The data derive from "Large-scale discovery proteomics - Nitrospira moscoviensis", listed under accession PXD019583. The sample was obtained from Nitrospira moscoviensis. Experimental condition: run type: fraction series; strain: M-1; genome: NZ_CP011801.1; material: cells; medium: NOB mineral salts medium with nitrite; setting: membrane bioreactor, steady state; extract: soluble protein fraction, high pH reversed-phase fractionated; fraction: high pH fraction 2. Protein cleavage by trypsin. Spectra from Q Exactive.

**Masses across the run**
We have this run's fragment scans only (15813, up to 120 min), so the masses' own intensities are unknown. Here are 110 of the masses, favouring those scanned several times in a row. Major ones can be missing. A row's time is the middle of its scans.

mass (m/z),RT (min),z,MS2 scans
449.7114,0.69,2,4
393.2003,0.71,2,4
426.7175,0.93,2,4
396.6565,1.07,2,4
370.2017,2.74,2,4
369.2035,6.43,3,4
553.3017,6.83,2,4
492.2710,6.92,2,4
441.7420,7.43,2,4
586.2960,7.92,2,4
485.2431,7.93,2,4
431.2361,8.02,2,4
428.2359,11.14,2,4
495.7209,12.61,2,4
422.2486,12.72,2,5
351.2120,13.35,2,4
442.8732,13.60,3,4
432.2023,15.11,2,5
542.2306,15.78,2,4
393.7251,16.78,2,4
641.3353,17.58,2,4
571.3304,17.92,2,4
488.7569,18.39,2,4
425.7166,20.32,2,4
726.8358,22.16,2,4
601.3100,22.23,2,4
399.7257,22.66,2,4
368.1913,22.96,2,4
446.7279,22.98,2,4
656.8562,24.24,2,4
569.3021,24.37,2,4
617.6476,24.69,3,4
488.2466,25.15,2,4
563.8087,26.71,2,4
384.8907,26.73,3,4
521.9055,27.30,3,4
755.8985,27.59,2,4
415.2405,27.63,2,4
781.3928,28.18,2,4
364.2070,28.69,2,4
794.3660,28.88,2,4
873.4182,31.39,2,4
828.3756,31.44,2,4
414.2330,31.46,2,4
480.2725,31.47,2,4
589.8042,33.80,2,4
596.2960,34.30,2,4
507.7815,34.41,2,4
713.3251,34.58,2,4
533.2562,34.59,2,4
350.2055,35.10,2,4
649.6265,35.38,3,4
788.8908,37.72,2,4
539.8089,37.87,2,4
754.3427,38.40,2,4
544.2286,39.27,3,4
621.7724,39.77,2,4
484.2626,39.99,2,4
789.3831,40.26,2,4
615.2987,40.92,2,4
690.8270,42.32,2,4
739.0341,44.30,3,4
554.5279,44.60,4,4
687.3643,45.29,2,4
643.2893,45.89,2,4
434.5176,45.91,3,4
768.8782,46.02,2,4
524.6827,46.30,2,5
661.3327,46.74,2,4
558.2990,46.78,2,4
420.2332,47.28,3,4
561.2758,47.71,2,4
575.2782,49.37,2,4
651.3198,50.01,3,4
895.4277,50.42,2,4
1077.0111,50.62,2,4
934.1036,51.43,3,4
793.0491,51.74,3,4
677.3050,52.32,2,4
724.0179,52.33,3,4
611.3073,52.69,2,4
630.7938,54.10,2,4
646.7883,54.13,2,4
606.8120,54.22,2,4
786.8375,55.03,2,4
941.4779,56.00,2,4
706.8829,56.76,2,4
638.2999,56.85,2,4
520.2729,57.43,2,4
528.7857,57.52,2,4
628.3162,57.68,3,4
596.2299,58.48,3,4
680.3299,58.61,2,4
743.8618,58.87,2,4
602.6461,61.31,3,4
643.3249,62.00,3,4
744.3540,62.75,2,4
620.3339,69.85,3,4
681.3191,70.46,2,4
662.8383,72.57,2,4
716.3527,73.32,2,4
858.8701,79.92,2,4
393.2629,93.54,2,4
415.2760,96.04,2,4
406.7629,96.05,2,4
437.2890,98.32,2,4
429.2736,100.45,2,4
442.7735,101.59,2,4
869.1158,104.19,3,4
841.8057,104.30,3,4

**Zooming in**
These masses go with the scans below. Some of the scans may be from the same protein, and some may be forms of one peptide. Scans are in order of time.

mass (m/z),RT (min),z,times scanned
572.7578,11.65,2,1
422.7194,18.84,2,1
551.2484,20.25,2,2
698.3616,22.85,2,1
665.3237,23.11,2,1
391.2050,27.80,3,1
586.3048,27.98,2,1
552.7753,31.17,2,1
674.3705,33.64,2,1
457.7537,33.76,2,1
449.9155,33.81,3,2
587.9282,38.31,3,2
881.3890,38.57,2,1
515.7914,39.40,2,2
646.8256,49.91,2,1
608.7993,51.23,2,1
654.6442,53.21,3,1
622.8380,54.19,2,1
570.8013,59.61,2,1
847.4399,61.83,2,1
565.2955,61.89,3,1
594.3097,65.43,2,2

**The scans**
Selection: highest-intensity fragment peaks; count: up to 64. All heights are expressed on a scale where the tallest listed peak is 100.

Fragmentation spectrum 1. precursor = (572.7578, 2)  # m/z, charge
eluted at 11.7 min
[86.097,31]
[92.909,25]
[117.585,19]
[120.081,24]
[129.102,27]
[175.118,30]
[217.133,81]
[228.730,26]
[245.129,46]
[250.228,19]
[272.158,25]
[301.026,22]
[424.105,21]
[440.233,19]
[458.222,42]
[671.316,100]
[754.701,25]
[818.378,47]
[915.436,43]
Matches:
  NDPFGSSGHAR	99%
Source protein: Alpha/beta hydrolase (NITMOv2_2037, A0A0K2GC79)
Labelled peaks:
[86.097,31] "none"
[92.909,25] "none"
[117.585,19] "none"
[120.081,24] "imm(F)"
[129.102,27] "none"
[175.118,30] "y1"
[217.133,81] "int PF-CO"
[228.730,26] "none"
[245.129,46] "int PF"
[250.228,19] "none"
[272.158,25] "none"
[301.026,22] "none"
[424.105,21] "none"
[440.233,19] "y4"
[458.222,42] "y9²⁺"
[671.316,100] "y7"
[754.701,25] "none"
[818.378,47] "y8"
[915.436,43] "y9"

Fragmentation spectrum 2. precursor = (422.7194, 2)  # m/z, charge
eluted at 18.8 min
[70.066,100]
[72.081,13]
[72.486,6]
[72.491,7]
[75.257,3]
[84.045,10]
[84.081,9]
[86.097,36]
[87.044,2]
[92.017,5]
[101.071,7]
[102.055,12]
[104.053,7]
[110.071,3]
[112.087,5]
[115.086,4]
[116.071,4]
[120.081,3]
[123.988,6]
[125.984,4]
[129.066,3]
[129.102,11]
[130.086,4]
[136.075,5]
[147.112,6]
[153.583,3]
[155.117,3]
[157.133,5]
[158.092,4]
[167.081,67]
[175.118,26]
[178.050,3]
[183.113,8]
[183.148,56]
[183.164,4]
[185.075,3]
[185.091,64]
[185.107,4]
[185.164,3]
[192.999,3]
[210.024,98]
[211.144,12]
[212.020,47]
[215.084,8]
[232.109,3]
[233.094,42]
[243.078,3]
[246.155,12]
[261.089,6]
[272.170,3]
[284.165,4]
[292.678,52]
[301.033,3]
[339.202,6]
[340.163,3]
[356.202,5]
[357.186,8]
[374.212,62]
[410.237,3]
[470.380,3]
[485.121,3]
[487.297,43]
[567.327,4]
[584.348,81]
Matches:
  EMPIQAR	99%
Source protein: Putative HTH-type transcriptional regulator, rrf2 family (NITMOv2_0333, A0A0K2G719)
Labelled peaks:
[70.066,100] "imm(P)"
[72.081,13] "none"
[72.486,6] "none"
[72.491,7] "none"
[75.257,3] "none"
[84.045,10] "imm(E-H2O)"
[84.081,9] "none"
[86.097,36] "imm(L/I)"
[87.044,2] "none"
[92.017,5] "none"
[101.071,7] "imm(Q)"
[102.055,12] "a1"
[104.053,7] "imm(M)"
[110.071,3] "none"
[112.087,5] "imm(R-NH3)"
[115.086,4] "none"
[116.071,4] "none"
[120.081,3] "none"
[123.988,6] "none"
[125.984,4] "none"
[129.066,3] "none"
[129.102,11] "none"
[130.086,4] "none"
[136.075,5] "none"
[147.112,6] "none"
[153.583,3] "none"
[155.117,3] "none"
[157.133,5] "none"
[158.092,4] "y1-NH3"
[167.081,67] "none"
[175.118,26] "y1"
[178.050,3] "none"
[183.113,8] "none"
[183.148,56] "int PI-CO"
[183.164,4] "none"
[185.075,3] "none"
[185.091,64] "none"
[185.107,4] "none"
[185.164,3] "none"
[192.999,3] "none"
[210.024,98] "none"
[211.144,12] "int PI"
[212.020,47] "none"
[215.084,8] "none"
[232.109,3] "none"
[233.094,42] "a2"
[243.078,3] "b2-H2O"
[246.155,12] "y2"
[261.089,6] "b2"
[272.170,3] "none"
[284.165,4] "y5-NH3²⁺"
[292.678,52] "y5²⁺"
[301.033,3] "none"
[339.202,6] "int PIQ"
[340.163,3] "none"
[356.202,5] "y3-H2O"
[357.186,8] "y3-NH3"
[374.212,62] "y3"
[410.237,3] "int PIQA"
[470.380,3] "none"
[485.121,3] "none"
[487.297,43] "y4"
[567.327,4] "y5-NH3"
[584.348,81] "y5"

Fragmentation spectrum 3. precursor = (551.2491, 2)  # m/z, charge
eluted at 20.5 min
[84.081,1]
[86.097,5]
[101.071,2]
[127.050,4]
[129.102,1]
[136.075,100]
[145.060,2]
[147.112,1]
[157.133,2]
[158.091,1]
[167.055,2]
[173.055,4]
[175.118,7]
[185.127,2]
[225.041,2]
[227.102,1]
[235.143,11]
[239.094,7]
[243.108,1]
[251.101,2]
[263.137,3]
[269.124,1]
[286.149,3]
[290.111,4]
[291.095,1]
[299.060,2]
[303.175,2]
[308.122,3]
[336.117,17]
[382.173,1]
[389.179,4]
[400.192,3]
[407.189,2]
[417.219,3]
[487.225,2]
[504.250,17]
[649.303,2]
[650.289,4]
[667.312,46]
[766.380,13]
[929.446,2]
Matches: no reliable match

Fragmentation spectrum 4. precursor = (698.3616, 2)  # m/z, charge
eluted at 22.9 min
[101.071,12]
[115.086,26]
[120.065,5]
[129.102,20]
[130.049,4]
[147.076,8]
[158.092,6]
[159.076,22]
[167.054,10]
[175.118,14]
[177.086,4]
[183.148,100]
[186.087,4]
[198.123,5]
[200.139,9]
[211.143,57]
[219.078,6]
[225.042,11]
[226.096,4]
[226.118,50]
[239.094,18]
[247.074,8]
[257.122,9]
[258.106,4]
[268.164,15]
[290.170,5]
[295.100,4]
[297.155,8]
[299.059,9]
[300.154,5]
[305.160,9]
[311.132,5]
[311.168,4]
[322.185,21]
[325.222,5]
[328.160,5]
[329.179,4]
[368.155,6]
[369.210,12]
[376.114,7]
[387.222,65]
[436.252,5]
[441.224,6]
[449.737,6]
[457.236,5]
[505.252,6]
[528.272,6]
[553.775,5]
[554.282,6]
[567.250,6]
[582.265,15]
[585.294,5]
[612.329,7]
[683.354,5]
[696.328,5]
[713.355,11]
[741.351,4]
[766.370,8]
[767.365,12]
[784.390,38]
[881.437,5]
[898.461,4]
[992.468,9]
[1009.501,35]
Matches:
  AKEQAGQAPQPIGT	99%
Source protein: Uncharacterized protein (NITMOv2_3622, A0A0K2GGQ1)
Labelled peaks:
[101.071,12] "imm(Q)"
[115.086,26] "none"
[120.065,5] "y1"
[129.102,20] "none"
[130.049,4] "none"
[147.076,8] "none"
[158.092,6] "none"
[159.076,22] "y2-H2O"
[167.054,10] "none"
[175.118,14] "none"
[177.086,4] "y2"
[183.148,100] "none"
[186.087,4] "none"
[198.123,5] "none"
[200.139,9] "b2"
[211.143,57] "none"
[219.078,6] "none"
[225.042,11] "none"
[226.096,4] "none"
[226.118,50] "none"
[239.094,18] "none"
[247.074,8] "none"
[257.122,9] "int QAG"
[258.106,4] "none"
[268.164,15] "int PIG"
[290.170,5] "y3"
[295.100,4] "none"
[297.155,8] "int QAP"
[299.059,9] "none"
[300.154,5] "none"
[305.160,9] "none"
[311.132,5] "none"
[311.168,4] "b3-H2O"
[322.185,21] "none"
[325.222,5] "none"
[328.160,5] "int AGQA"
[329.179,4] "b3"
[368.155,6] "none"
[369.210,12] "y4-H2O"
[376.114,7] "none"
[387.222,65] "y4"
[436.252,5] "int PQPI"
[441.224,6] "b9²⁺"
[449.737,6] "none"
[457.236,5] "b4"
[505.252,6] "b10²⁺"
[528.272,6] "b5"
[553.775,5] "b11²⁺"
[554.282,6] "none"
[567.250,6] "none"
[582.265,15] "none"
[585.294,5] "b6"
[612.329,7] "y6"
[683.354,5] "none"
[696.328,5] "b7-NH3"
[713.355,11] "b7"
[741.351,4] "none"
[766.370,8] "b8-H2O"
[767.365,12] "b8-NH3"
[784.390,38] "b8"
[881.437,5] "b9"
[898.461,4] "none"
[992.468,9] "b10-NH3"
[1009.501,35] "b10"

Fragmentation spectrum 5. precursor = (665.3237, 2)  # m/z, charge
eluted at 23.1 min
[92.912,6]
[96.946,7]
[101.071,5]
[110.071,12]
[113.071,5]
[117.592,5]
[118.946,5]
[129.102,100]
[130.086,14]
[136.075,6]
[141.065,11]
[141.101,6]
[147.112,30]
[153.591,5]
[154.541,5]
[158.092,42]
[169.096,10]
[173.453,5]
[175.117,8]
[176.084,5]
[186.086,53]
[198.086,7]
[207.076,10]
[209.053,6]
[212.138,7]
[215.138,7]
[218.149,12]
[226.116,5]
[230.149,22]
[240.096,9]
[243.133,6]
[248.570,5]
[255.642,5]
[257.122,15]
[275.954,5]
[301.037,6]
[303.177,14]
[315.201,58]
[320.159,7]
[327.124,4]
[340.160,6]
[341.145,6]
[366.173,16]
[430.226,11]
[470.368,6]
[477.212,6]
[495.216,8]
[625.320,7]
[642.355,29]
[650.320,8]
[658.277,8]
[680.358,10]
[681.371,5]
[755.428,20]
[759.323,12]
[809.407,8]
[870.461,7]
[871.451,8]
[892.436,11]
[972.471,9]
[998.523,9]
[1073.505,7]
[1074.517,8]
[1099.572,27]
Matches:
  NAATYEHIDPAK	99%
Source protein: Citramalate synthase (NITMOv2_4464, A0A0K2GIQ1)
Labelled peaks:
[92.912,6] "none"
[96.946,7] "none"
[101.071,5] "none"
[110.071,12] "imm(H)"
[113.071,5] "none"
[117.592,5] "none"
[118.946,5] "none"
[129.102,100] "y1-H2O"
[130.086,14] "y1-NH3"
[136.075,6] "imm(Y)"
[141.065,11] "none"
[141.101,6] "none"
[147.112,30] "y1"
[153.591,5] "none"
[154.541,5] "none"
[158.092,42] "a2"
[169.096,10] "none"
[173.453,5] "none"
[175.117,8] "none"
[176.084,5] "none"
[186.086,53] "b2"
[198.086,7] "none"
[207.076,10] "none"
[209.053,6] "none"
[212.138,7] "none"
[215.138,7] "none"
[218.149,12] "y2"
[226.116,5] "none"
[230.149,22] "none"
[240.096,9] "b3-NH3"
[243.133,6] "none"
[248.570,5] "none"
[255.642,5] "none"
[257.122,15] "b3"
[275.954,5] "none"
[301.037,6] "none"
[303.177,14] "none"
[315.201,58] "y3"
[320.159,7] "none"
[327.124,4] "none"
[340.160,6] "b4-H2O"
[341.145,6] "b4-NH3"
[366.173,16] "int HID"
[430.226,11] "y4"
[470.368,6] "none"
[477.212,6] "none"
[495.216,8] "int EHID"
[625.320,7] "none"
[642.355,29] "none"
[650.320,8] "none"
[658.277,8] "none"
[680.358,10] "y6"
[681.371,5] "none"
[755.428,20] "none"
[759.323,12] "none"
[809.407,8] "y7"
[870.461,7] "none"
[871.451,8] "none"
[892.436,11] "none"
[972.471,9] "y8"
[998.523,9] "none"
[1073.505,7] "y9"
[1074.517,8] "y9 13C"
[1099.572,27] "none"
Likely also present: TKTGADIPIEQR, 2+, precursor 664.86. Ions: y1 175.117, b2 230.149, y2 303.177, y5 642.355, y7 870.461, y9 998.523, y10 1099.572

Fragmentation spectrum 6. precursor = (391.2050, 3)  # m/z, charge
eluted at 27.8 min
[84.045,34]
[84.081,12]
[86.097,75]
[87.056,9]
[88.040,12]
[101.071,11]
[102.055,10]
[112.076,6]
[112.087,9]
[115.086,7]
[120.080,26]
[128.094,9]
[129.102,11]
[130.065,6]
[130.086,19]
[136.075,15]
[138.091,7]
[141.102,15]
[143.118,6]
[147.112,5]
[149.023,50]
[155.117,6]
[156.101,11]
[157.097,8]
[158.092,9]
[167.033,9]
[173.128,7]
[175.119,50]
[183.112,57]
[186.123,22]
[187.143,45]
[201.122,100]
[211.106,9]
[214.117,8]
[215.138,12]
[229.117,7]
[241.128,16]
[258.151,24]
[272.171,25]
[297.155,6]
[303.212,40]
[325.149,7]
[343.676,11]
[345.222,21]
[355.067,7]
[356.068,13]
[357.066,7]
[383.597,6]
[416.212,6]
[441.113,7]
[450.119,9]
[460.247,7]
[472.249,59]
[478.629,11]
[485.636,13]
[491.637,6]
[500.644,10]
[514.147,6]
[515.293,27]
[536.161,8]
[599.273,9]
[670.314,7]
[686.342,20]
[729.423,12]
Matches:
  DLTRPEDAVR	99%
Source protein: Uncharacterized protein (NITMOv2_3243, A0A0K2GFA2)
Labelled peaks:
[84.045,34] "imm(E-H2O)"
[84.081,12] "none"
[86.097,75] "imm(L/I)"
[87.056,9] "none"
[88.040,12] "a1"
[101.071,11] "none"
[102.055,10] "imm(E)"
[112.076,6] "none"
[112.087,9] "imm(R-NH3)"
[115.086,7] "none"
[120.080,26] "none"
[128.094,9] "none"
[129.102,11] "none"
[130.065,6] "none"
[130.086,19] "none"
[136.075,15] "none"
[138.091,7] "none"
[141.102,15] "none"
[143.118,6] "none"
[147.112,5] "none"
[149.023,50] "none"
[155.117,6] "none"
[156.101,11] "none"
[157.097,8] "none"
[158.092,9] "y1-NH3"
[167.033,9] "none"
[173.128,7] "none"
[175.119,50] "y1"
[183.112,57] "none"
[186.123,22] "none"
[187.143,45] "none"
[201.122,100] "a2"
[211.106,9] "b2-H2O"
[214.117,8] "none"
[215.138,12] "none"
[229.117,7] "b2"
[241.128,16] "none"
[258.151,24] "none"
[272.171,25] "none"
[297.155,6] "none"
[303.212,40] "none"
[325.149,7] "none"
[343.676,11] "y6²⁺"
[345.222,21] "y3"
[355.067,7] "none"
[356.068,13] "none"
[357.066,7] "none"
[383.597,6] "none"
[416.212,6] "none"
[441.113,7] "none"
[450.119,9] "none"
[460.247,7] "y4"
[472.249,59] "y8²⁺"
[478.629,11] "none"
[485.636,13] "none"
[491.637,6] "none"
[500.644,10] "none"
[514.147,6] "none"
[515.293,27] "none"
[536.161,8] "none"
[599.273,9] "none"
[670.314,7] "none"
[686.342,20] "y6"
[729.423,12] "none"

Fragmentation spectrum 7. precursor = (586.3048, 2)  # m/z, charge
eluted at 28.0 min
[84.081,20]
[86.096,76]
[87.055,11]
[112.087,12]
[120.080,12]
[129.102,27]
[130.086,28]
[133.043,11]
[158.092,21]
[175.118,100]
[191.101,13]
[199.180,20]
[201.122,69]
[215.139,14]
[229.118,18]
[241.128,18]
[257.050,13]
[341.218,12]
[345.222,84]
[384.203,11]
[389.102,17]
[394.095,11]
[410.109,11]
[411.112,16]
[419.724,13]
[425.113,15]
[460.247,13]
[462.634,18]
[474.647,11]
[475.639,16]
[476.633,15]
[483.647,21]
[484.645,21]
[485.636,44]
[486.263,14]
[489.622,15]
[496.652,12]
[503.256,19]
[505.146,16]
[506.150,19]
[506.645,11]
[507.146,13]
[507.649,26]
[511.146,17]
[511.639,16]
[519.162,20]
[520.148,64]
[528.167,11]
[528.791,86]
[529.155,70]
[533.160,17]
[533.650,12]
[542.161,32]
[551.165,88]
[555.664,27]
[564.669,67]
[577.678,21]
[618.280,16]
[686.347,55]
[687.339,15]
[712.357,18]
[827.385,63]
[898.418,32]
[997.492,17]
Same neutral mass as scan 6, at another charge and at about the same time. Recurring here: that scan's b2, y1, y3, y4 and y6.
Matches:
  DLTRPEDAVR	99%
Source protein: Uncharacterized protein (NITMOv2_3243, A0A0K2GFA2)
Labelled peaks:
[84.081,20] "none"
[86.096,76] "imm(L/I)"
[87.055,11] "none"
[112.087,12] "imm(R-NH3)"
[120.080,12] "none"
[129.102,27] "none"
[130.086,28] "none"
[133.043,11] "none"
[158.092,21] "y1-NH3"
[175.118,100] "y1"
[191.101,13] "none"
[199.180,20] "none"
[201.122,69] "a2"
[215.139,14] "none"
[229.118,18] "b2"
[241.128,18] "none"
[257.050,13] "none"
[341.218,12] "none"
[345.222,84] "y3"
[384.203,11] "none"
[389.102,17] "none"
[394.095,11] "none"
[410.109,11] "none"
[411.112,16] "none"
[419.724,13] "none"
[425.113,15] "none"
[460.247,13] "y4"
[462.634,18] "none"
[474.647,11] "none"
[475.639,16] "none"
[476.633,15] "none"
[483.647,21] "none"
[484.645,21] "none"
[485.636,44] "none"
[486.263,14] "b4"
[489.622,15] "none"
[496.652,12] "none"
[503.256,19] "none"
[505.146,16] "none"
[506.150,19] "none"
[506.645,11] "none"
[507.146,13] "none"
[507.649,26] "none"
[511.146,17] "none"
[511.639,16] "none"
[519.162,20] "none"
[520.148,64] "none"
[528.167,11] "none"
[528.791,86] "y9²⁺"
[529.155,70] "none"
[533.160,17] "none"
[533.650,12] "none"
[542.161,32] "none"
[551.165,88] "none"
[555.664,27] "none"
[564.669,67] "none"
[577.678,21] "none"
[618.280,16] "none"
[686.347,55] "y6"
[687.339,15] "none"
[712.357,18] "b6"
[827.385,63] "b7"
[898.418,32] "b8"
[997.492,17] "b9"

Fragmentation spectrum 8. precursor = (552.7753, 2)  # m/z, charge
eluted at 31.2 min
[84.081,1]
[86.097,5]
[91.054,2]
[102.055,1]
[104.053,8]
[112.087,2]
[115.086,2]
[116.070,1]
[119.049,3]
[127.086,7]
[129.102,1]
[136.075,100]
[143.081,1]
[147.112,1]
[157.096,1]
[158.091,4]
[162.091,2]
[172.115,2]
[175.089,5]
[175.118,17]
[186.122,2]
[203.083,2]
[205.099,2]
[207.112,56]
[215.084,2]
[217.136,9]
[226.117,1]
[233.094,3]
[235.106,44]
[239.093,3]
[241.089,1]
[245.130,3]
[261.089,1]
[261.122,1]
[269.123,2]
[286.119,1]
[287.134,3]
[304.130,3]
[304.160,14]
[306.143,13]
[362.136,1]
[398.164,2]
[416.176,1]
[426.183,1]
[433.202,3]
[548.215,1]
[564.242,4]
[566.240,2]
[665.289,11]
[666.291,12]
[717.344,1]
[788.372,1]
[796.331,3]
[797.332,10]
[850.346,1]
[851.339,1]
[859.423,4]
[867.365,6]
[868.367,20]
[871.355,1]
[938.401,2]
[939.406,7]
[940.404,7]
Matches:
  ERGVVMEER	70%
  other	30%
Source protein: Putative Peptidase M16 (NITMOv2_4603, A0A0K2GJ59), if the peptide is right
Labelled peaks:
[84.081,1] "none"
[86.097,5] "none"
[91.054,2] "none"
[102.055,1] "a1"
[104.053,8] "imm(M)"
[112.087,2] "imm(R-NH3)"
[115.086,2] "none"
[116.070,1] "none"
[119.049,3] "none"
[127.086,7] "none"
[129.102,1] "none"
[136.075,100] "none"
[143.081,1] "none"
[147.112,1] "none"
[157.096,1] "none"
[158.091,4] "y1-NH3"
[162.091,2] "none"
[172.115,2] "none"
[175.089,5] "none"
[175.118,17] "y1"
[186.122,2] "none"
[203.083,2] "none"
[205.099,2] "none"
[207.112,56] "none"
[215.084,2] "none"
[217.136,9] "none"
[226.117,1] "none"
[233.094,3] "none"
[235.106,44] "none"
[239.093,3] "none"
[241.089,1] "none"
[245.130,3] "none"
[261.089,1] "none"
[261.122,1] "none"
[269.123,2] "b2-NH3"
[286.119,1] "none"
[287.134,3] "y2-NH3"
[304.130,3] "none"
[304.160,14] "y2"
[306.143,13] "none"
[362.136,1] "none"
[398.164,2] "none"
[416.176,1] "y3-NH3"
[426.183,1] "none"
[433.202,3] "y3"
[548.215,1] "none"
[564.242,4] "y4"
[566.240,2] "none"
[665.289,11] "none"
[666.291,12] "none"
[717.344,1] "none"
[788.372,1] "none"
[796.331,3] "none"
[797.332,10] "none"
[850.346,1] "none"
[851.339,1] "none"
[859.423,4] "none"
[867.365,6] "none"
[868.367,20] "none"
[871.355,1] "none"
[938.401,2] "none"
[939.406,7] "none"
[940.404,7] "none"

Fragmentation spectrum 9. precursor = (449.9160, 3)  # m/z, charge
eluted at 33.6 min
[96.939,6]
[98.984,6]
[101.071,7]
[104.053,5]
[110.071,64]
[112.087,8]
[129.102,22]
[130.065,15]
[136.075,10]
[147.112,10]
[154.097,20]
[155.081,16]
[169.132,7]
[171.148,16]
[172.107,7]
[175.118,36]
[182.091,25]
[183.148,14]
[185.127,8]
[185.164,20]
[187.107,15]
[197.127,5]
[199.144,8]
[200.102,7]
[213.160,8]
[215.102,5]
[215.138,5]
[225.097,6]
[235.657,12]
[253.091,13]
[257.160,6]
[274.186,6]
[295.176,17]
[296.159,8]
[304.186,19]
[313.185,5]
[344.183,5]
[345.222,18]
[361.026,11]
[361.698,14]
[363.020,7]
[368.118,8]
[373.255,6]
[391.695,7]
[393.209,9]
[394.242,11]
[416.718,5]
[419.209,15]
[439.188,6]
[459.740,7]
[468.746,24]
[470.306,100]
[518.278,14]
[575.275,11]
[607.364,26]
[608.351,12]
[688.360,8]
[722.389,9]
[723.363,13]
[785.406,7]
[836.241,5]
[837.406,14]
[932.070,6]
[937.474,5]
Matches:
  QALVVDDHPVVR	99%
Source protein: Putative Fimbriae Z protein (NITMOv2_3919, A0A0K2GHG9)
Labelled peaks:
[96.939,6] "none"
[98.984,6] "none"
[101.071,7] "a1"
[104.053,5] "none"
[110.071,64] "imm(H)"
[112.087,8] "imm(R-NH3)"
[129.102,22] "none"
[130.065,15] "none"
[136.075,10] "none"
[147.112,10] "none"
[154.097,20] "none"
[155.081,16] "none"
[169.132,7] "int PV-CO"
[171.148,16] "int VV-CO"
[172.107,7] "a2"
[175.118,36] "y1"
[182.091,25] "b2-H2O"
[183.148,14] "none"
[185.127,8] "int AL"
[185.164,20] "int LV-CO"
[187.107,15] "int VD-CO"
[197.127,5] "int PV"
[199.144,8] "int VV"
[200.102,7] "b2"
[213.160,8] "int LV"
[215.102,5] "int VD"
[215.138,5] "none"
[225.097,6] "int DH-CO"
[235.657,12] "y4²⁺"
[253.091,13] "int DH"
[257.160,6] "y2-NH3"
[274.186,6] "y2"
[295.176,17] "b3-H2O"
[296.159,8] "b3-NH3"
[304.186,19] "y5²⁺"
[313.185,5] "b3"
[344.183,5] "none"
[345.222,18] "none"
[361.026,11] "none"
[361.698,14] "y6²⁺"
[363.020,7] "none"
[368.118,8] "int DDH"
[373.255,6] "y3"
[391.695,7] "none"
[393.209,9] "none"
[394.242,11] "b4-H2O"
[416.718,5] "none"
[419.209,15] "y7²⁺"
[439.188,6] "none"
[459.740,7] "y8-H2O²⁺"
[468.746,24] "y8²⁺"
[470.306,100] "y4"
[518.278,14] "y9²⁺"
[575.275,11] "none"
[607.364,26] "y5"
[608.351,12] "none"
[688.360,8] "none"
[722.389,9] "y6"
[723.363,13] "b7-H2O"
[785.406,7] "none"
[836.241,5] "none"
[837.406,14] "y7"
[932.070,6] "none"
[937.474,5] "none"

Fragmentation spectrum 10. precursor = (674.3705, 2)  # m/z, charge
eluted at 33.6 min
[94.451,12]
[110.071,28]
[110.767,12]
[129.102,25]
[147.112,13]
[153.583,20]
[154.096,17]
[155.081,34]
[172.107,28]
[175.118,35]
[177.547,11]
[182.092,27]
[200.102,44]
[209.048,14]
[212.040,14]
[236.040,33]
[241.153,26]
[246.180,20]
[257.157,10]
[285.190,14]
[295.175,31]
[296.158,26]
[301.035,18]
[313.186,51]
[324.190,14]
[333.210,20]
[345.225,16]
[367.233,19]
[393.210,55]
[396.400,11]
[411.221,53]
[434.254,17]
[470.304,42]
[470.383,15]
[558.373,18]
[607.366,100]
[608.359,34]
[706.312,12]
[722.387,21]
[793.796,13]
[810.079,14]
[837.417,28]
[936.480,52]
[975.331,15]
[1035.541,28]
Same neutral mass as scan 9, in a different charge state and at about the same time. Shared peaks include scan 9's b2, b3, y1, y4, y5, y6 and y7.
Matches:
  QALVVDDHPVVR	99%
Source protein: Putative Fimbriae Z protein (NITMOv2_3919, A0A0K2GHG9)
Labelled peaks:
[94.451,12] "none"
[110.071,28] "imm(H)"
[110.767,12] "none"
[129.102,25] "none"
[147.112,13] "none"
[153.583,20] "none"
[154.096,17] "none"
[155.081,34] "none"
[172.107,28] "a2"
[175.118,35] "y1"
[177.547,11] "none"
[182.092,27] "b2-H2O"
[200.102,44] "b2"
[209.048,14] "none"
[212.040,14] "none"
[236.040,33] "none"
[241.153,26] "none"
[246.180,20] "none"
[257.157,10] "y2-NH3"
[285.190,14] "a3"
[295.175,31] "b3-H2O"
[296.158,26] "b3-NH3"
[301.035,18] "none"
[313.186,51] "b3"
[324.190,14] "none"
[333.210,20] "none"
[345.225,16] "none"
[367.233,19] "none"
[393.210,55] "none"
[396.400,11] "none"
[411.221,53] "none"
[434.254,17] "none"
[470.304,42] "y4"
[470.383,15] "none"
[558.373,18] "none"
[607.366,100] "y5"
[608.359,34] "none"
[706.312,12] "none"
[722.387,21] "y6"
[793.796,13] "none"
[810.079,14] "none"
[837.417,28] "y7"
[936.480,52] "y8"
[975.331,15] "none"
[1035.541,28] "y9"

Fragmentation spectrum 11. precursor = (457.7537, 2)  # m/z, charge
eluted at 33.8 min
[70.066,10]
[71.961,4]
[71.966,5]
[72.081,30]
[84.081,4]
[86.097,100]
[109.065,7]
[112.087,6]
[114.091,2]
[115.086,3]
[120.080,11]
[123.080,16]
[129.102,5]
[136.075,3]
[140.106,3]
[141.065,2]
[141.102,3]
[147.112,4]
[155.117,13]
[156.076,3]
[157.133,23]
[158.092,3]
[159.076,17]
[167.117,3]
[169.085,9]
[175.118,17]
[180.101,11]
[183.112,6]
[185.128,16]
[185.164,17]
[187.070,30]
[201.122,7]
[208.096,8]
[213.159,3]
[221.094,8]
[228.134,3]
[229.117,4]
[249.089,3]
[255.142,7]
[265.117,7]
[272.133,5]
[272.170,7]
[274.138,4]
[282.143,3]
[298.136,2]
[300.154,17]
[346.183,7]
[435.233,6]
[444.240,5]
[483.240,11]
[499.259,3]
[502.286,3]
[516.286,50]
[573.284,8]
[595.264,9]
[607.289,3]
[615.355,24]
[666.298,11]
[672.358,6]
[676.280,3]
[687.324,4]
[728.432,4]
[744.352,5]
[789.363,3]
Matches:
  DALVGGLNR	99%
Source protein: Putative aminotransferase, PLP-dependent (yfdZ, A0A0K2GIQ6)
Labelled peaks:
[70.066,10] "none"
[71.961,4] "none"
[71.966,5] "none"
[72.081,30] "imm(V)"
[84.081,4] "none"
[86.097,100] "imm(L/I)"
[109.065,7] "none"
[112.087,6] "imm(R-NH3)"
[114.091,2] "none"
[115.086,3] "none"
[120.080,11] "none"
[123.080,16] "none"
[129.102,5] "none"
[136.075,3] "none"
[140.106,3] "none"
[141.065,2] "none"
[141.102,3] "none"
[147.112,4] "none"
[155.117,13] "none"
[156.076,3] "none"
[157.133,23] "int AL-CO"
[158.092,3] "y1-NH3"
[159.076,17] "a2"
[167.117,3] "none"
[169.085,9] "none"
[175.118,17] "y1"
[180.101,11] "none"
[183.112,6] "none"
[185.128,16] "int AL"
[185.164,17] "int LV-CO"
[187.070,30] "b2"
[201.122,7] "none"
[208.096,8] "none"
[213.159,3] "int LV"
[221.094,8] "none"
[228.134,3] "int LN"
[229.117,4] "none"
[249.089,3] "none"
[255.142,7] "none"
[265.117,7] "none"
[272.133,5] "y2-NH3"
[272.170,7] "none"
[274.138,4] "none"
[282.143,3] "b3-H2O"
[298.136,2] "none"
[300.154,17] "b3"
[346.183,7] "none"
[435.233,6] "none"
[444.240,5] "none"
[483.240,11] "none"
[499.259,3] "y5-NH3"
[502.286,3] "none"
[516.286,50] "y5"
[573.284,8] "none"
[595.264,9] "none"
[607.289,3] "none"
[615.355,24] "y6"
[666.298,11] "none"
[672.358,6] "none"
[676.280,3] "none"
[687.324,4] "none"
[728.432,4] "y7"
[744.352,5] "none"
[789.363,3] "none"

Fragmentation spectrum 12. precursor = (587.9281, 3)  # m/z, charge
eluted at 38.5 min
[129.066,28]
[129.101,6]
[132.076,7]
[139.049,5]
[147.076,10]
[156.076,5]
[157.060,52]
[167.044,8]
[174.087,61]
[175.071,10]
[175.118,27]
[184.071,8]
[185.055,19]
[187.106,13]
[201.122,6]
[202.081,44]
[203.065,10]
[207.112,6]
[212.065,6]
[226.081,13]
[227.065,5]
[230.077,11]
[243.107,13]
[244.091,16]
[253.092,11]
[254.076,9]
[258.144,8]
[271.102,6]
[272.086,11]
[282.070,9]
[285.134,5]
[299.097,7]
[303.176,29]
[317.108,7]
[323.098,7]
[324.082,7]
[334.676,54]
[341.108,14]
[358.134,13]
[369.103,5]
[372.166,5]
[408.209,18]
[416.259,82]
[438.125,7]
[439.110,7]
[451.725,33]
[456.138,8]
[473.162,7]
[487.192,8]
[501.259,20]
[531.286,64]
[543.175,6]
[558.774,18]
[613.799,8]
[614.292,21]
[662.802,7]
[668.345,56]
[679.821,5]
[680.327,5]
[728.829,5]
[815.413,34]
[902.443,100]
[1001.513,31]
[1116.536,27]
Matches:
  NSSDNQDVSFHDLGAR	99%
Source protein: Putative Lipoprotein, TraT related (NITMOv2_4833, A0A0K2GJT5)
Labelled peaks:
[129.066,28] "int GA"
[129.101,6] "none"
[132.076,7] "none"
[139.049,5] "none"
[147.076,10] "int SS-CO"
[156.076,5] "none"
[157.060,52] "int SS-H2O"
[167.044,8] "none"
[174.087,61] "a2"
[175.071,10] "int SS"
[175.118,27] "y1"
[184.071,8] "b2-H2O"
[185.055,19] "b2-NH3"
[187.106,13] "int VS"
[201.122,6] "none"
[202.081,44] "b2"
[203.065,10] "int SD"
[207.112,6] "none"
[212.065,6] "none"
[226.081,13] "none"
[227.065,5] "none"
[230.077,11] "int DN"
[243.107,13] "int NQ"
[244.091,16] "int QD"
[253.092,11] "int HD"
[254.076,9] "none"
[258.144,8] "none"
[271.102,6] "b3-H2O"
[272.086,11] "b3-NH3"
[282.070,9] "none"
[285.134,5] "int FH"
[299.097,7] "int SDN-H2O"
[303.176,29] "y3"
[317.108,7] "int SDN"
[323.098,7] "none"
[324.082,7] "none"
[334.676,54] "y6²⁺"
[341.108,14] "none"
[358.134,13] "int DNQ"
[369.103,5] "none"
[372.166,5] "int SFH"
[408.209,18] "y7²⁺"
[416.259,82] "y4"
[438.125,7] "none"
[439.110,7] "none"
[451.725,33] "y8²⁺"
[456.138,8] "none"
[473.162,7] "int DNQD"
[487.192,8] "int SFHD"
[501.259,20] "y9²⁺"
[531.286,64] "y5"
[543.175,6] "none"
[558.774,18] "y10²⁺"
[613.799,8] "y11-H2O²⁺"
[614.292,21] "y11-NH3²⁺"
[662.802,7] "none"
[668.345,56] "y6"
[679.821,5] "y12²⁺"
[680.327,5] "y12²⁺ 13C"
[728.829,5] "y13-NH3²⁺"
[815.413,34] "y7"
[902.443,100] "y8"
[1001.513,31] "y9"
[1116.536,27] "y10"

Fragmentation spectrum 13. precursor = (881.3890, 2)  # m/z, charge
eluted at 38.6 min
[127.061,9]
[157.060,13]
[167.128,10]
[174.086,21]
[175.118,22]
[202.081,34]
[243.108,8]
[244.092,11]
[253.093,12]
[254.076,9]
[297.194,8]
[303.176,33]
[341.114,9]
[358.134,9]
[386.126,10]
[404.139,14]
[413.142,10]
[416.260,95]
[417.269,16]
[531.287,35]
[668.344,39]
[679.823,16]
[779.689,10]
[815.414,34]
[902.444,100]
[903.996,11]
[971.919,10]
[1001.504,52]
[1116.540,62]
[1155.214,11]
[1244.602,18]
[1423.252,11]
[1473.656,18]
Same neutral mass as scan 12, in a different charge state and at about the same time. Shared peaks include that scan's y4, y5, y6, y7, y8, y9, y10 and y12²⁺.
Matches:
  NSSDNQDVSFHDLGAR	99%
Source protein: Putative Lipoprotein, TraT related (NITMOv2_4833, A0A0K2GJT5)
Labelled peaks:
[127.061,9] "none"
[157.060,13] "none"
[167.128,10] "none"
[174.086,21] "a2"
[175.118,22] "y1"
[202.081,34] "b2"
[243.108,8] "int NQ"
[244.092,11] "int QD"
[253.093,12] "int HD"
[254.076,9] "none"
[297.194,8] "none"
[303.176,33] "y3"
[341.114,9] "none"
[358.134,9] "int DNQ"
[386.126,10] "b4-H2O"
[404.139,14] "b4"
[413.142,10] "none"
[416.260,95] "y4"
[417.269,16] "none"
[531.287,35] "y5"
[668.344,39] "y6"
[679.823,16] "y12²⁺"
[779.689,10] "none"
[815.414,34] "y7"
[902.444,100] "y8"
[903.996,11] "none"
[971.919,10] "none"
[1001.504,52] "y9"
[1116.540,62] "y10"
[1155.214,11] "none"
[1244.602,18] "y11"
[1423.252,11] "none"
[1473.656,18] "y13"

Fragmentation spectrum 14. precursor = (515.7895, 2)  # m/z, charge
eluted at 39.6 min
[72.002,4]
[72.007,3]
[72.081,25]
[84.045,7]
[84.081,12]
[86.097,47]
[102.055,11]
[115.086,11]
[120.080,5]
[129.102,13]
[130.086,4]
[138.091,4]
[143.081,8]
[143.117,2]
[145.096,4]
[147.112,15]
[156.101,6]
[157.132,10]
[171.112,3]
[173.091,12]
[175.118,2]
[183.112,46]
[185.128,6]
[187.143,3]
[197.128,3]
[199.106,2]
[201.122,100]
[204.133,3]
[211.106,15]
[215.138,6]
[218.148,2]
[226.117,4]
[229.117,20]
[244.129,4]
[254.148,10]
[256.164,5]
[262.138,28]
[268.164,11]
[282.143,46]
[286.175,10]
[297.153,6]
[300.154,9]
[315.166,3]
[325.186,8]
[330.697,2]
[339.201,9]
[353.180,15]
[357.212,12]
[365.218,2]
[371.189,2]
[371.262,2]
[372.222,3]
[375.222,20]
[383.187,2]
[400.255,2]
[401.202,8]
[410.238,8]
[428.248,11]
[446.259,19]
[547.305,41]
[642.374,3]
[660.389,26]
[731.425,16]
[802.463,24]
Matches:
  EVAAITALDK	99%
Source protein: Beta-N-acetylglucosaminidase (nagZ, A0A0K2G6R4)
Labelled peaks:
[72.002,4] "none"
[72.007,3] "none"
[72.081,25] "imm(V)"
[84.045,7] "imm(E-H2O)"
[84.081,12] "imm(K-NH3)"
[86.097,47] "imm(L/I)"
[102.055,11] "a1"
[115.086,11] "int AA-CO"
[120.080,5] "none"
[129.102,13] "y1-H2O"
[130.086,4] "y1-NH3"
[138.091,4] "none"
[143.081,8] "int AA"
[143.117,2] "int VA-CO"
[145.096,4] "int TA-CO"
[147.112,15] "y1"
[156.101,6] "none"
[157.132,10] "int AI-CO"
[171.112,3] "int VA"
[173.091,12] "int TA"
[175.118,2] "none"
[183.112,46] "none"
[185.128,6] "int AI"
[187.143,3] "int IT-CO"
[197.128,3] "int IT-H2O"
[199.106,2] "none"
[201.122,100] "a2"
[204.133,3] "none"
[211.106,15] "b2-H2O"
[215.138,6] "int IT"
[218.148,2] "none"
[226.117,4] "none"
[229.117,20] "b2"
[244.129,4] "y2-H2O"
[254.148,10] "none"
[256.164,5] "int AAI"
[262.138,28] "y2"
[268.164,11] "int AIT-H2O"
[282.143,46] "b3-H2O"
[286.175,10] "int AIT"
[297.153,6] "none"
[300.154,9] "b3"
[315.166,3] "none"
[325.186,8] "none"
[330.697,2] "y6²⁺"
[339.201,9] "none"
[353.180,15] "b4-H2O"
[357.212,12] "y3-H2O"
[365.218,2] "none"
[371.189,2] "b4"
[371.262,2] "none"
[372.222,3] "none"
[375.222,20] "y3"
[383.187,2] "none"
[400.255,2] "none"
[401.202,8] "int TALD"
[410.238,8] "none"
[428.248,11] "y4-H2O"
[446.259,19] "y4"
[547.305,41] "y5"
[642.374,3] "y6-H2O"
[660.389,26] "y6"
[731.425,16] "y7"
[802.463,24] "y8"

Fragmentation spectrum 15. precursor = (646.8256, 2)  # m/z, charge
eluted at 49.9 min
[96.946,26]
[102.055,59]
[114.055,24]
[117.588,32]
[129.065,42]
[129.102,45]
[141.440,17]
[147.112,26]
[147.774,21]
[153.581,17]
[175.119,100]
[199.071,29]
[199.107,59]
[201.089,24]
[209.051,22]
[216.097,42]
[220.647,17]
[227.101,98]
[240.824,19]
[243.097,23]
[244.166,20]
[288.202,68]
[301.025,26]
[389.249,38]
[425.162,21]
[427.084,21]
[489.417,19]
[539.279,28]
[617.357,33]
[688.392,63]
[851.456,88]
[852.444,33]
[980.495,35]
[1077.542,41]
Matches:
  TNPEYALDTIR	99%
Source protein: Citramalate synthase (NITMOv2_4464, A0A0K2GIQ1)
Labelled peaks:
[96.946,26] "none"
[102.055,59] "imm(E)"
[114.055,24] "none"
[117.588,32] "none"
[129.065,42] "none"
[129.102,45] "none"
[141.440,17] "none"
[147.112,26] "none"
[147.774,21] "none"
[153.581,17] "none"
[175.119,100] "y1"
[199.071,29] "b2-NH3"
[199.107,59] "int PE-CO"
[201.089,24] "none"
[209.051,22] "none"
[216.097,42] "b2"
[220.647,17] "none"
[227.101,98] "int PE"
[240.824,19] "none"
[243.097,23] "none"
[244.166,20] "none"
[288.202,68] "y2"
[301.025,26] "none"
[389.249,38] "y3"
[425.162,21] "b4-NH3"
[427.084,21] "none"
[489.417,19] "none"
[539.279,28] "y9²⁺"
[617.357,33] "y5"
[688.392,63] "y6"
[851.456,88] "y7"
[852.444,33] "none"
[980.495,35] "y8"
[1077.542,41] "y9"

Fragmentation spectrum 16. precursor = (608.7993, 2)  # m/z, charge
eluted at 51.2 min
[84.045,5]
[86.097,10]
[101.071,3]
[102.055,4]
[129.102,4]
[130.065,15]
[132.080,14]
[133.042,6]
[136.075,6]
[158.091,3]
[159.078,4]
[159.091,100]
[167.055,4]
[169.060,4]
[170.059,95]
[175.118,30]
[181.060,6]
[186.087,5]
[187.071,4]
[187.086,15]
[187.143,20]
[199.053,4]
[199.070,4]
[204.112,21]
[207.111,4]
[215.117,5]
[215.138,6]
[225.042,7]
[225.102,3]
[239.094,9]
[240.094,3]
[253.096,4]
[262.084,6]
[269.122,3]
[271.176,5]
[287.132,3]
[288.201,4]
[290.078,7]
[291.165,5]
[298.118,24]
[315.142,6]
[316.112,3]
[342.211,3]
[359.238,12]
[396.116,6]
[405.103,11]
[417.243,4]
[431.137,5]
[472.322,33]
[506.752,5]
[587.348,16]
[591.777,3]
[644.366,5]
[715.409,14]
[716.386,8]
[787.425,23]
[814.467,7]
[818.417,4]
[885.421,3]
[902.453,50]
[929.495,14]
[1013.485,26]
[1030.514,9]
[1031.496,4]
Matches:
  WQDAEDIAIR	99%
Source protein: Iron-sulfur cluster assembly protein IscX (iscX, A0A0K2GIC7)
Labelled peaks:
[84.045,5] "imm(E-H2O)"
[86.097,10] "imm(L/I)"
[101.071,3] "imm(Q)"
[102.055,4] "imm(E)"
[129.102,4] "none"
[130.065,15] "none"
[132.080,14] "none"
[133.042,6] "none"
[136.075,6] "none"
[158.091,3] "y1-NH3"
[159.078,4] "none"
[159.091,100] "imm(W)"
[167.055,4] "none"
[169.060,4] "none"
[170.059,95] "none"
[175.118,30] "y1"
[181.060,6] "none"
[186.087,5] "none"
[187.071,4] "int DA"
[187.086,15] "none"
[187.143,20] "none"
[199.053,4] "none"
[199.070,4] "none"
[204.112,21] "none"
[207.111,4] "none"
[215.117,5] "none"
[215.138,6] "none"
[225.042,7] "none"
[225.102,3] "none"
[239.094,9] "none"
[240.094,3] "none"
[253.096,4] "none"
[262.084,6] "none"
[269.122,3] "none"
[271.176,5] "y2-NH3"
[287.132,3] "none"
[288.201,4] "y2"
[290.078,7] "none"
[291.165,5] "none"
[298.118,24] "b2-NH3"
[315.142,6] "b2"
[316.112,3] "int DAE"
[342.211,3] "y3-NH3"
[359.238,12] "y3"
[396.116,6] "none"
[405.103,11] "none"
[417.243,4] "none"
[431.137,5] "int DAED"
[472.322,33] "y4"
[506.752,5] "y9-H2O²⁺"
[587.348,16] "y5"
[591.777,3] "none"
[644.366,5] "none"
[715.409,14] "none"
[716.386,8] "y6"
[787.425,23] "y7"
[814.467,7] "none"
[818.417,4] "none"
[885.421,3] "y8-NH3"
[902.453,50] "y8"
[929.495,14] "none"
[1013.485,26] "y9-NH3"
[1030.514,9] "y9"
[1031.496,4] "none"

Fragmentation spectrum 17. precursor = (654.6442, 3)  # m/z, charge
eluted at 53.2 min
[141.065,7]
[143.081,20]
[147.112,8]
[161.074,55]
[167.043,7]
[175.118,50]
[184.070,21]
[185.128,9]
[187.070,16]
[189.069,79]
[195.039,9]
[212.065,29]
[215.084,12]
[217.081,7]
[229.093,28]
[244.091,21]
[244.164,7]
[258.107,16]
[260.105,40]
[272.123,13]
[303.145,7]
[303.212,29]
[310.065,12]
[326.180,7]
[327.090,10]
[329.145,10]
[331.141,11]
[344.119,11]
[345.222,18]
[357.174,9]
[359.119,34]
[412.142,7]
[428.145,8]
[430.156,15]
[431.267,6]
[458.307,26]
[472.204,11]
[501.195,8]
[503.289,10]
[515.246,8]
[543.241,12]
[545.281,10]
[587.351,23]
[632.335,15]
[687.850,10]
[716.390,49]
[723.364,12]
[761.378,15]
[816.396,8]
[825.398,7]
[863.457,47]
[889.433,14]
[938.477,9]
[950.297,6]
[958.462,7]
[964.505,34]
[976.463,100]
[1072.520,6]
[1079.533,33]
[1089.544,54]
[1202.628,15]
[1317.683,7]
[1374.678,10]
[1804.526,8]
Matches:
  GMAAADAGDIISQEEAEKR	99%
Source protein: Uncharacterized protein (NITMOv2_1311, A0A0K2GA38)
Labelled peaks:
[141.065,7] "none"
[143.081,20] "int AA"
[147.112,8] "none"
[161.074,55] "a2"
[167.043,7] "none"
[175.118,50] "y1"
[184.070,21] "none"
[185.128,9] "none"
[187.070,16] "int AD"
[189.069,79] "b2"
[195.039,9] "none"
[212.065,29] "none"
[215.084,12] "none"
[217.081,7] "none"
[229.093,28] "none"
[244.091,21] "int DAG"
[244.164,7] "none"
[258.107,16] "int QE"
[260.105,40] "b3"
[272.123,13] "none"
[303.145,7] "a4"
[303.212,29] "y2"
[310.065,12] "none"
[326.180,7] "none"
[327.090,10] "none"
[329.145,10] "int AAAD"
[331.141,11] "b4"
[344.119,11] "none"
[345.222,18] "none"
[357.174,9] "int AGDI"
[359.119,34] "int DAGD"
[412.142,7] "none"
[428.145,8] "none"
[430.156,15] "none"
[431.267,6] "none"
[458.307,26] "none"
[472.204,11] "none"
[501.195,8] "none"
[503.289,10] "y4"
[515.246,8] "none"
[543.241,12] "none"
[545.281,10] "y9²⁺"
[587.351,23] "none"
[632.335,15] "y5"
[687.850,10] "y12²⁺"
[716.390,49] "none"
[723.364,12] "y13²⁺"
[761.378,15] "y6"
[816.396,8] "y15²⁺"
[825.398,7] "none"
[863.457,47] "none"
[889.433,14] "y7"
[938.477,9] "none"
[950.297,6] "none"
[958.462,7] "y8-H2O"
[964.505,34] "none"
[976.463,100] "y8"
[1072.520,6] "y9-NH3"
[1079.533,33] "none"
[1089.544,54] "y9"
[1202.628,15] "y10"
[1317.683,7] "none"
[1374.678,10] "y12"
[1804.526,8] "none"

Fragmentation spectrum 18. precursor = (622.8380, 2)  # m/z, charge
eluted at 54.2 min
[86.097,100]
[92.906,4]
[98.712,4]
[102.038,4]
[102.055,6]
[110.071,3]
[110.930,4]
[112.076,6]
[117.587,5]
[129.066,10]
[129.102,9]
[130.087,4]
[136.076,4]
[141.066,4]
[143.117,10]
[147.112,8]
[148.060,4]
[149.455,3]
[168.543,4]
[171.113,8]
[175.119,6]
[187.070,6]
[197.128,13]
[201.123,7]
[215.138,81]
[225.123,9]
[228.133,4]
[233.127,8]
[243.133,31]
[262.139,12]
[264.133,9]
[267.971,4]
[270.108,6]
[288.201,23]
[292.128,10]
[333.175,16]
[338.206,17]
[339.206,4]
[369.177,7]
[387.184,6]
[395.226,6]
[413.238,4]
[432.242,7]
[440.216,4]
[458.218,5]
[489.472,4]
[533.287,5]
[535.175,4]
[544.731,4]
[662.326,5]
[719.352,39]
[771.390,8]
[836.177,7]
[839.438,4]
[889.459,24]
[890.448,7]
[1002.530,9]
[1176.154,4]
Matches:
  EILGIGETVADK	99%
Source protein: Molybdopterin-synthase adenylyltransferase (moeB, A0A0K2GDY5)
Labelled peaks:
[86.097,100] "imm(L/I)"
[92.906,4] "none"
[98.712,4] "none"
[102.038,4] "none"
[102.055,6] "a1"
[110.071,3] "none"
[110.930,4] "none"
[112.076,6] "none"
[117.587,5] "none"
[129.066,10] "none"
[129.102,9] "y1-H2O"
[130.087,4] "y1-NH3"
[136.076,4] "none"
[141.066,4] "none"
[143.117,10] "int LG-CO"
[147.112,8] "y1"
[148.060,4] "none"
[149.455,3] "none"
[168.543,4] "none"
[171.113,8] "int LG"
[175.119,6] "none"
[187.070,6] "int GE"
[197.128,13] "none"
[201.123,7] "int TV"
[215.138,81] "a2"
[225.123,9] "b2-H2O"
[228.133,4] "int GIG"
[233.127,8] "none"
[243.133,31] "b2"
[262.139,12] "y2"
[264.133,9] "none"
[267.971,4] "none"
[270.108,6] "none"
[288.201,23] "none"
[292.128,10] "none"
[333.175,16] "y3"
[338.206,17] "b3-H2O"
[339.206,4] "none"
[369.177,7] "none"
[387.184,6] "int GETV"
[395.226,6] "b4-H2O"
[413.238,4] "b4"
[432.242,7] "y4"
[440.216,4] "none"
[458.218,5] "none"
[489.472,4] "none"
[533.287,5] "y5"
[535.175,4] "none"
[544.731,4] "none"
[662.326,5] "y6"
[719.352,39] "y7"
[771.390,8] "none"
[836.177,7] "none"
[839.438,4] "none"
[889.459,24] "y9"
[890.448,7] "none"
[1002.530,9] "none"
[1176.154,4] "none"

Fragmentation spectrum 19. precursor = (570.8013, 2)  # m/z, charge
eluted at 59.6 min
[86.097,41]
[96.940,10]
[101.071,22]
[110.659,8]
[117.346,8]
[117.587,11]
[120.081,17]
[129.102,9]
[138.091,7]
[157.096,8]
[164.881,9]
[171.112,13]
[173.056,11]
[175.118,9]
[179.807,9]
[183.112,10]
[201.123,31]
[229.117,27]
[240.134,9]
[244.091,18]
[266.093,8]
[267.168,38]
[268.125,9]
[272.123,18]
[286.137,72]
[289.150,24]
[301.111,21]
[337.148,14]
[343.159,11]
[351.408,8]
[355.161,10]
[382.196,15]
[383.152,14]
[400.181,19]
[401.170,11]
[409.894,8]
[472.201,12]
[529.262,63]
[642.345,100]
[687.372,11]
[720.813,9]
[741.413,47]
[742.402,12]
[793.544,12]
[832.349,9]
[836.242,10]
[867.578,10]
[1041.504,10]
Matches: not identified

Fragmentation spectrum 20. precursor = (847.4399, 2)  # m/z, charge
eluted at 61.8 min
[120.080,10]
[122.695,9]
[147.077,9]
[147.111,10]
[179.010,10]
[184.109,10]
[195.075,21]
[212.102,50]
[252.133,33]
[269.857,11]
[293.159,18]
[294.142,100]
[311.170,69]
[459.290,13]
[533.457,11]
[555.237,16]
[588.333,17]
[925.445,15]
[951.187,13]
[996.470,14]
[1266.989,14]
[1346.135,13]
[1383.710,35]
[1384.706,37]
Matches:
  NPVPAEEQAAVEALQK	90%
Source protein: Putative Peptidase M16 (NITMOv2_4603, A0A0K2GJ59)
Labelled peaks:
[120.080,10] "none"
[122.695,9] "none"
[147.077,9] "none"
[147.111,10] "y1"
[179.010,10] "none"
[184.109,10] "a2"
[195.075,21] "b2-NH3"
[212.102,50] "b2"
[252.133,33] "none"
[269.857,11] "none"
[293.159,18] "b3-H2O"
[294.142,100] "b3-NH3"
[311.170,69] "b3"
[459.290,13] "y4"
[533.457,11] "none"
[555.237,16] "int PAEEQ"
[588.333,17] "y5"
[925.445,15] "none"
[951.187,13] "none"
[996.470,14] "none"
[1266.989,14] "none"
[1346.135,13] "none"
[1383.710,35] "y13"
[1384.706,37] "y13 13C"

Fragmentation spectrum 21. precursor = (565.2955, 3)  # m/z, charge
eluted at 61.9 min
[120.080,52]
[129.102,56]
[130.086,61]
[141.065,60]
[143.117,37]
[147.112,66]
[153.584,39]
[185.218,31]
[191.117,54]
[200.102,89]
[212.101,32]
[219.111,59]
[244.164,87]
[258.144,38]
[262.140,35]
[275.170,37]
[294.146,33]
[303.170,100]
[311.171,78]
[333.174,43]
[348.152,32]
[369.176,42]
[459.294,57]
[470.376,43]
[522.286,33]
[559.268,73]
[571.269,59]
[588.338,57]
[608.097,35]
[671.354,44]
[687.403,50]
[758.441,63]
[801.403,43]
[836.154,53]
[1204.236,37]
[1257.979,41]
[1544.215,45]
Same neutral mass as scan 20, at another charge and at about the same time. Shared peaks include scan 20's b2, b3, y1, y4 and y5.
Matches:
  NPVPAEEQAAVEALQK	99%
Source protein: Putative Peptidase M16 (NITMOv2_4603, A0A0K2GJ59)
Labelled peaks:
[120.080,52] "none"
[129.102,56] "y1-H2O"
[130.086,61] "y1-NH3"
[141.065,60] "none"
[143.117,37] "none"
[147.112,66] "y1"
[153.584,39] "none"
[185.218,31] "none"
[191.117,54] "none"
[200.102,89] "none"
[212.101,32] "b2"
[219.111,59] "none"
[244.164,87] "none"
[258.144,38] "y2-NH3"
[262.140,35] "none"
[275.170,37] "y2"
[294.146,33] "b3-NH3"
[303.170,100] "none"
[311.171,78] "b3"
[333.174,43] "none"
[348.152,32] "none"
[369.176,42] "none"
[459.294,57] "y4"
[470.376,43] "none"
[522.286,33] "none"
[559.268,73] "none"
[571.269,59] "none"
[588.338,57] "y5"
[608.097,35] "none"
[671.354,44] "none"
[687.403,50] "y6"
[758.441,63] "y7"
[801.403,43] "none"
[836.154,53] "none"
[1204.236,37] "none"
[1257.979,41] "none"
[1544.215,45] "none"

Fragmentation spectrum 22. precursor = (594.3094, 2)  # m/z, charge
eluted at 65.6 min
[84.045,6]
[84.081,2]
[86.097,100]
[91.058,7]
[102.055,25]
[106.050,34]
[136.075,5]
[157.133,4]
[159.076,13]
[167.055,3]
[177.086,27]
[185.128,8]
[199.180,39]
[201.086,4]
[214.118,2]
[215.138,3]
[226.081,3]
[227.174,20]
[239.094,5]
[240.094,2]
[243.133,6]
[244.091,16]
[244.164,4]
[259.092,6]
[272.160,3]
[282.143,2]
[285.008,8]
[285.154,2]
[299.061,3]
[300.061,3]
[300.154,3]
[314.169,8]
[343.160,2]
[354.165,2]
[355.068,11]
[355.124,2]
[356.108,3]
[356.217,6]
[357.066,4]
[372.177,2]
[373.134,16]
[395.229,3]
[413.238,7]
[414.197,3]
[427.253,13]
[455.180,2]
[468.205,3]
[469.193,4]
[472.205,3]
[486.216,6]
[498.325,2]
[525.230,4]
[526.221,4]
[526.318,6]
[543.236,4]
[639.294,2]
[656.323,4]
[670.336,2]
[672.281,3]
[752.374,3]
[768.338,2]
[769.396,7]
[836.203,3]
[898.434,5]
Matches:
  LLEAVNEELAS	99%
Source protein: Response regulator, CheY like (NITMOv2_2436, A0A0K2GDA1)
Labelled peaks:
[84.045,6] "imm(E-H2O)"
[84.081,2] "none"
[86.097,100] "imm(L/I)"
[91.058,7] "none"
[102.055,25] "imm(E)"
[106.050,34] "y1"
[136.075,5] "none"
[157.133,4] "int LA-CO"
[159.076,13] "y2-H2O"
[167.055,3] "none"
[177.086,27] "y2"
[185.128,8] "int LA"
[199.180,39] "a2"
[201.086,4] "int EA"
[214.118,2] "int VN"
[215.138,3] "int LE-CO"
[226.081,3] "int NE-H2O"
[227.174,20] "b2"
[239.094,5] "none"
[240.094,2] "none"
[243.133,6] "int LE"
[244.091,16] "int NE"
[244.164,4] "none"
[259.092,6] "int EE"
[272.160,3] "y3-H2O"
[282.143,2] "int EAV-H2O"
[285.008,8] "none"
[285.154,2] "int AVN"
[299.061,3] "none"
[300.061,3] "none"
[300.154,3] "int EAV"
[314.169,8] "int LEA"
[343.160,2] "int VNE"
[354.165,2] "int EEL-H2O"
[355.068,11] "none"
[355.124,2] "int NEE-H2O"
[356.108,3] "none"
[356.217,6] "b3"
[357.066,4] "none"
[372.177,2] "int EEL"
[373.134,16] "int NEE"
[395.229,3] "none"
[413.238,7] "int LEAV"
[414.197,3] "int EAVN"
[427.253,13] "b4"
[455.180,2] "none"
[468.205,3] "none"
[469.193,4] "none"
[472.205,3] "int VNEE"
[486.216,6] "int NEEL"
[498.325,2] "a5"
[525.230,4] "none"
[526.221,4] "none"
[526.318,6] "b5"
[543.236,4] "none"
[639.294,2] "none"
[656.323,4] "none"
[670.336,2] "none"
[672.281,3] "none"
[752.374,3] "b7-NH3"
[768.338,2] "none"
[769.396,7] "b7"
[836.203,3] "none"
[898.434,5] "b8"

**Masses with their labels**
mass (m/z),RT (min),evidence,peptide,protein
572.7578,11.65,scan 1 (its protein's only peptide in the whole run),NDPFGSSGHAR,Alpha/beta hydrolase (A0A0K2GC79) (rests on one peptide)
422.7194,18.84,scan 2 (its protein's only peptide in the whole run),EMPIQAR,"Putative HTH-type transcriptional regulator, rrf2 family (A0A0K2G719) (rests on one peptide)"
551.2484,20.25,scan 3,not assigned,-
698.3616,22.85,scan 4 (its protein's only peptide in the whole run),AKEQAGQAPQPIGT,Uncharacterized protein (A0A0K2GGQ1) (rests on one peptide)
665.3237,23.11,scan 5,NAATYEHIDPAK,Citramalate synthase (A0A0K2GIQ1)
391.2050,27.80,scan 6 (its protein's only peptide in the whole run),DLTRPEDAVR,Uncharacterized protein (A0A0K2GFA2) (rests on one peptide)
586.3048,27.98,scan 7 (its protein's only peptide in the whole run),DLTRPEDAVR,Uncharacterized protein (A0A0K2GFA2) (rests on one peptide)
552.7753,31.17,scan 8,ERGVVMEER (uncertain),"Putative Peptidase M16 (A0A0K2GJ59), if the peptide is right"
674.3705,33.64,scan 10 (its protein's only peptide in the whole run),QALVVDDHPVVR,Putative Fimbriae Z protein (A0A0K2GHG9) (rests on one peptide)
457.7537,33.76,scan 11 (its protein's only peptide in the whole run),DALVGGLNR,yfdZ (rests on one peptide)
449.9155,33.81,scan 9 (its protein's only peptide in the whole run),QALVVDDHPVVR,Putative Fimbriae Z protein (A0A0K2GHG9) (rests on one peptide)
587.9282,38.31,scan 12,NSSDNQDVSFHDLGAR,"Putative Lipoprotein, TraT related (A0A0K2GJT5)"
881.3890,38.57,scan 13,NSSDNQDVSFHDLGAR,"Putative Lipoprotein, TraT related (A0A0K2GJT5)"
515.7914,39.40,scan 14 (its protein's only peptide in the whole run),EVAAITALDK,nagZ (rests on one peptide)
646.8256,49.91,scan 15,TNPEYALDTIR,Citramalate synthase (A0A0K2GIQ1)
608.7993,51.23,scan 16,WQDAEDIAIR,iscX
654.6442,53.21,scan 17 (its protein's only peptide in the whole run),GMAAADAGDIISQEEAEKR,Uncharacterized protein (A0A0K2GA38) (rests on one peptide)
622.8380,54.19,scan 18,EILGIGETVADK,moeB
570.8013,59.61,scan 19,not assigned,-
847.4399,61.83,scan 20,NPVPAEEQAAVEALQK,Putative Peptidase M16 (A0A0K2GJ59)
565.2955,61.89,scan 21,NPVPAEEQAAVEALQK,Putative Peptidase M16 (A0A0K2GJ59)
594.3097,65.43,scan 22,LLEAVNEELAS,"Response regulator, CheY like (A0A0K2GDA1)"

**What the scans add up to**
- Scans 5 and 15: 2 peptides of Citramalate synthase (NITMOv2_4464, A0A0K2GIQ1). These scans cover residues 153-163 and 308-319 of its 520 residues.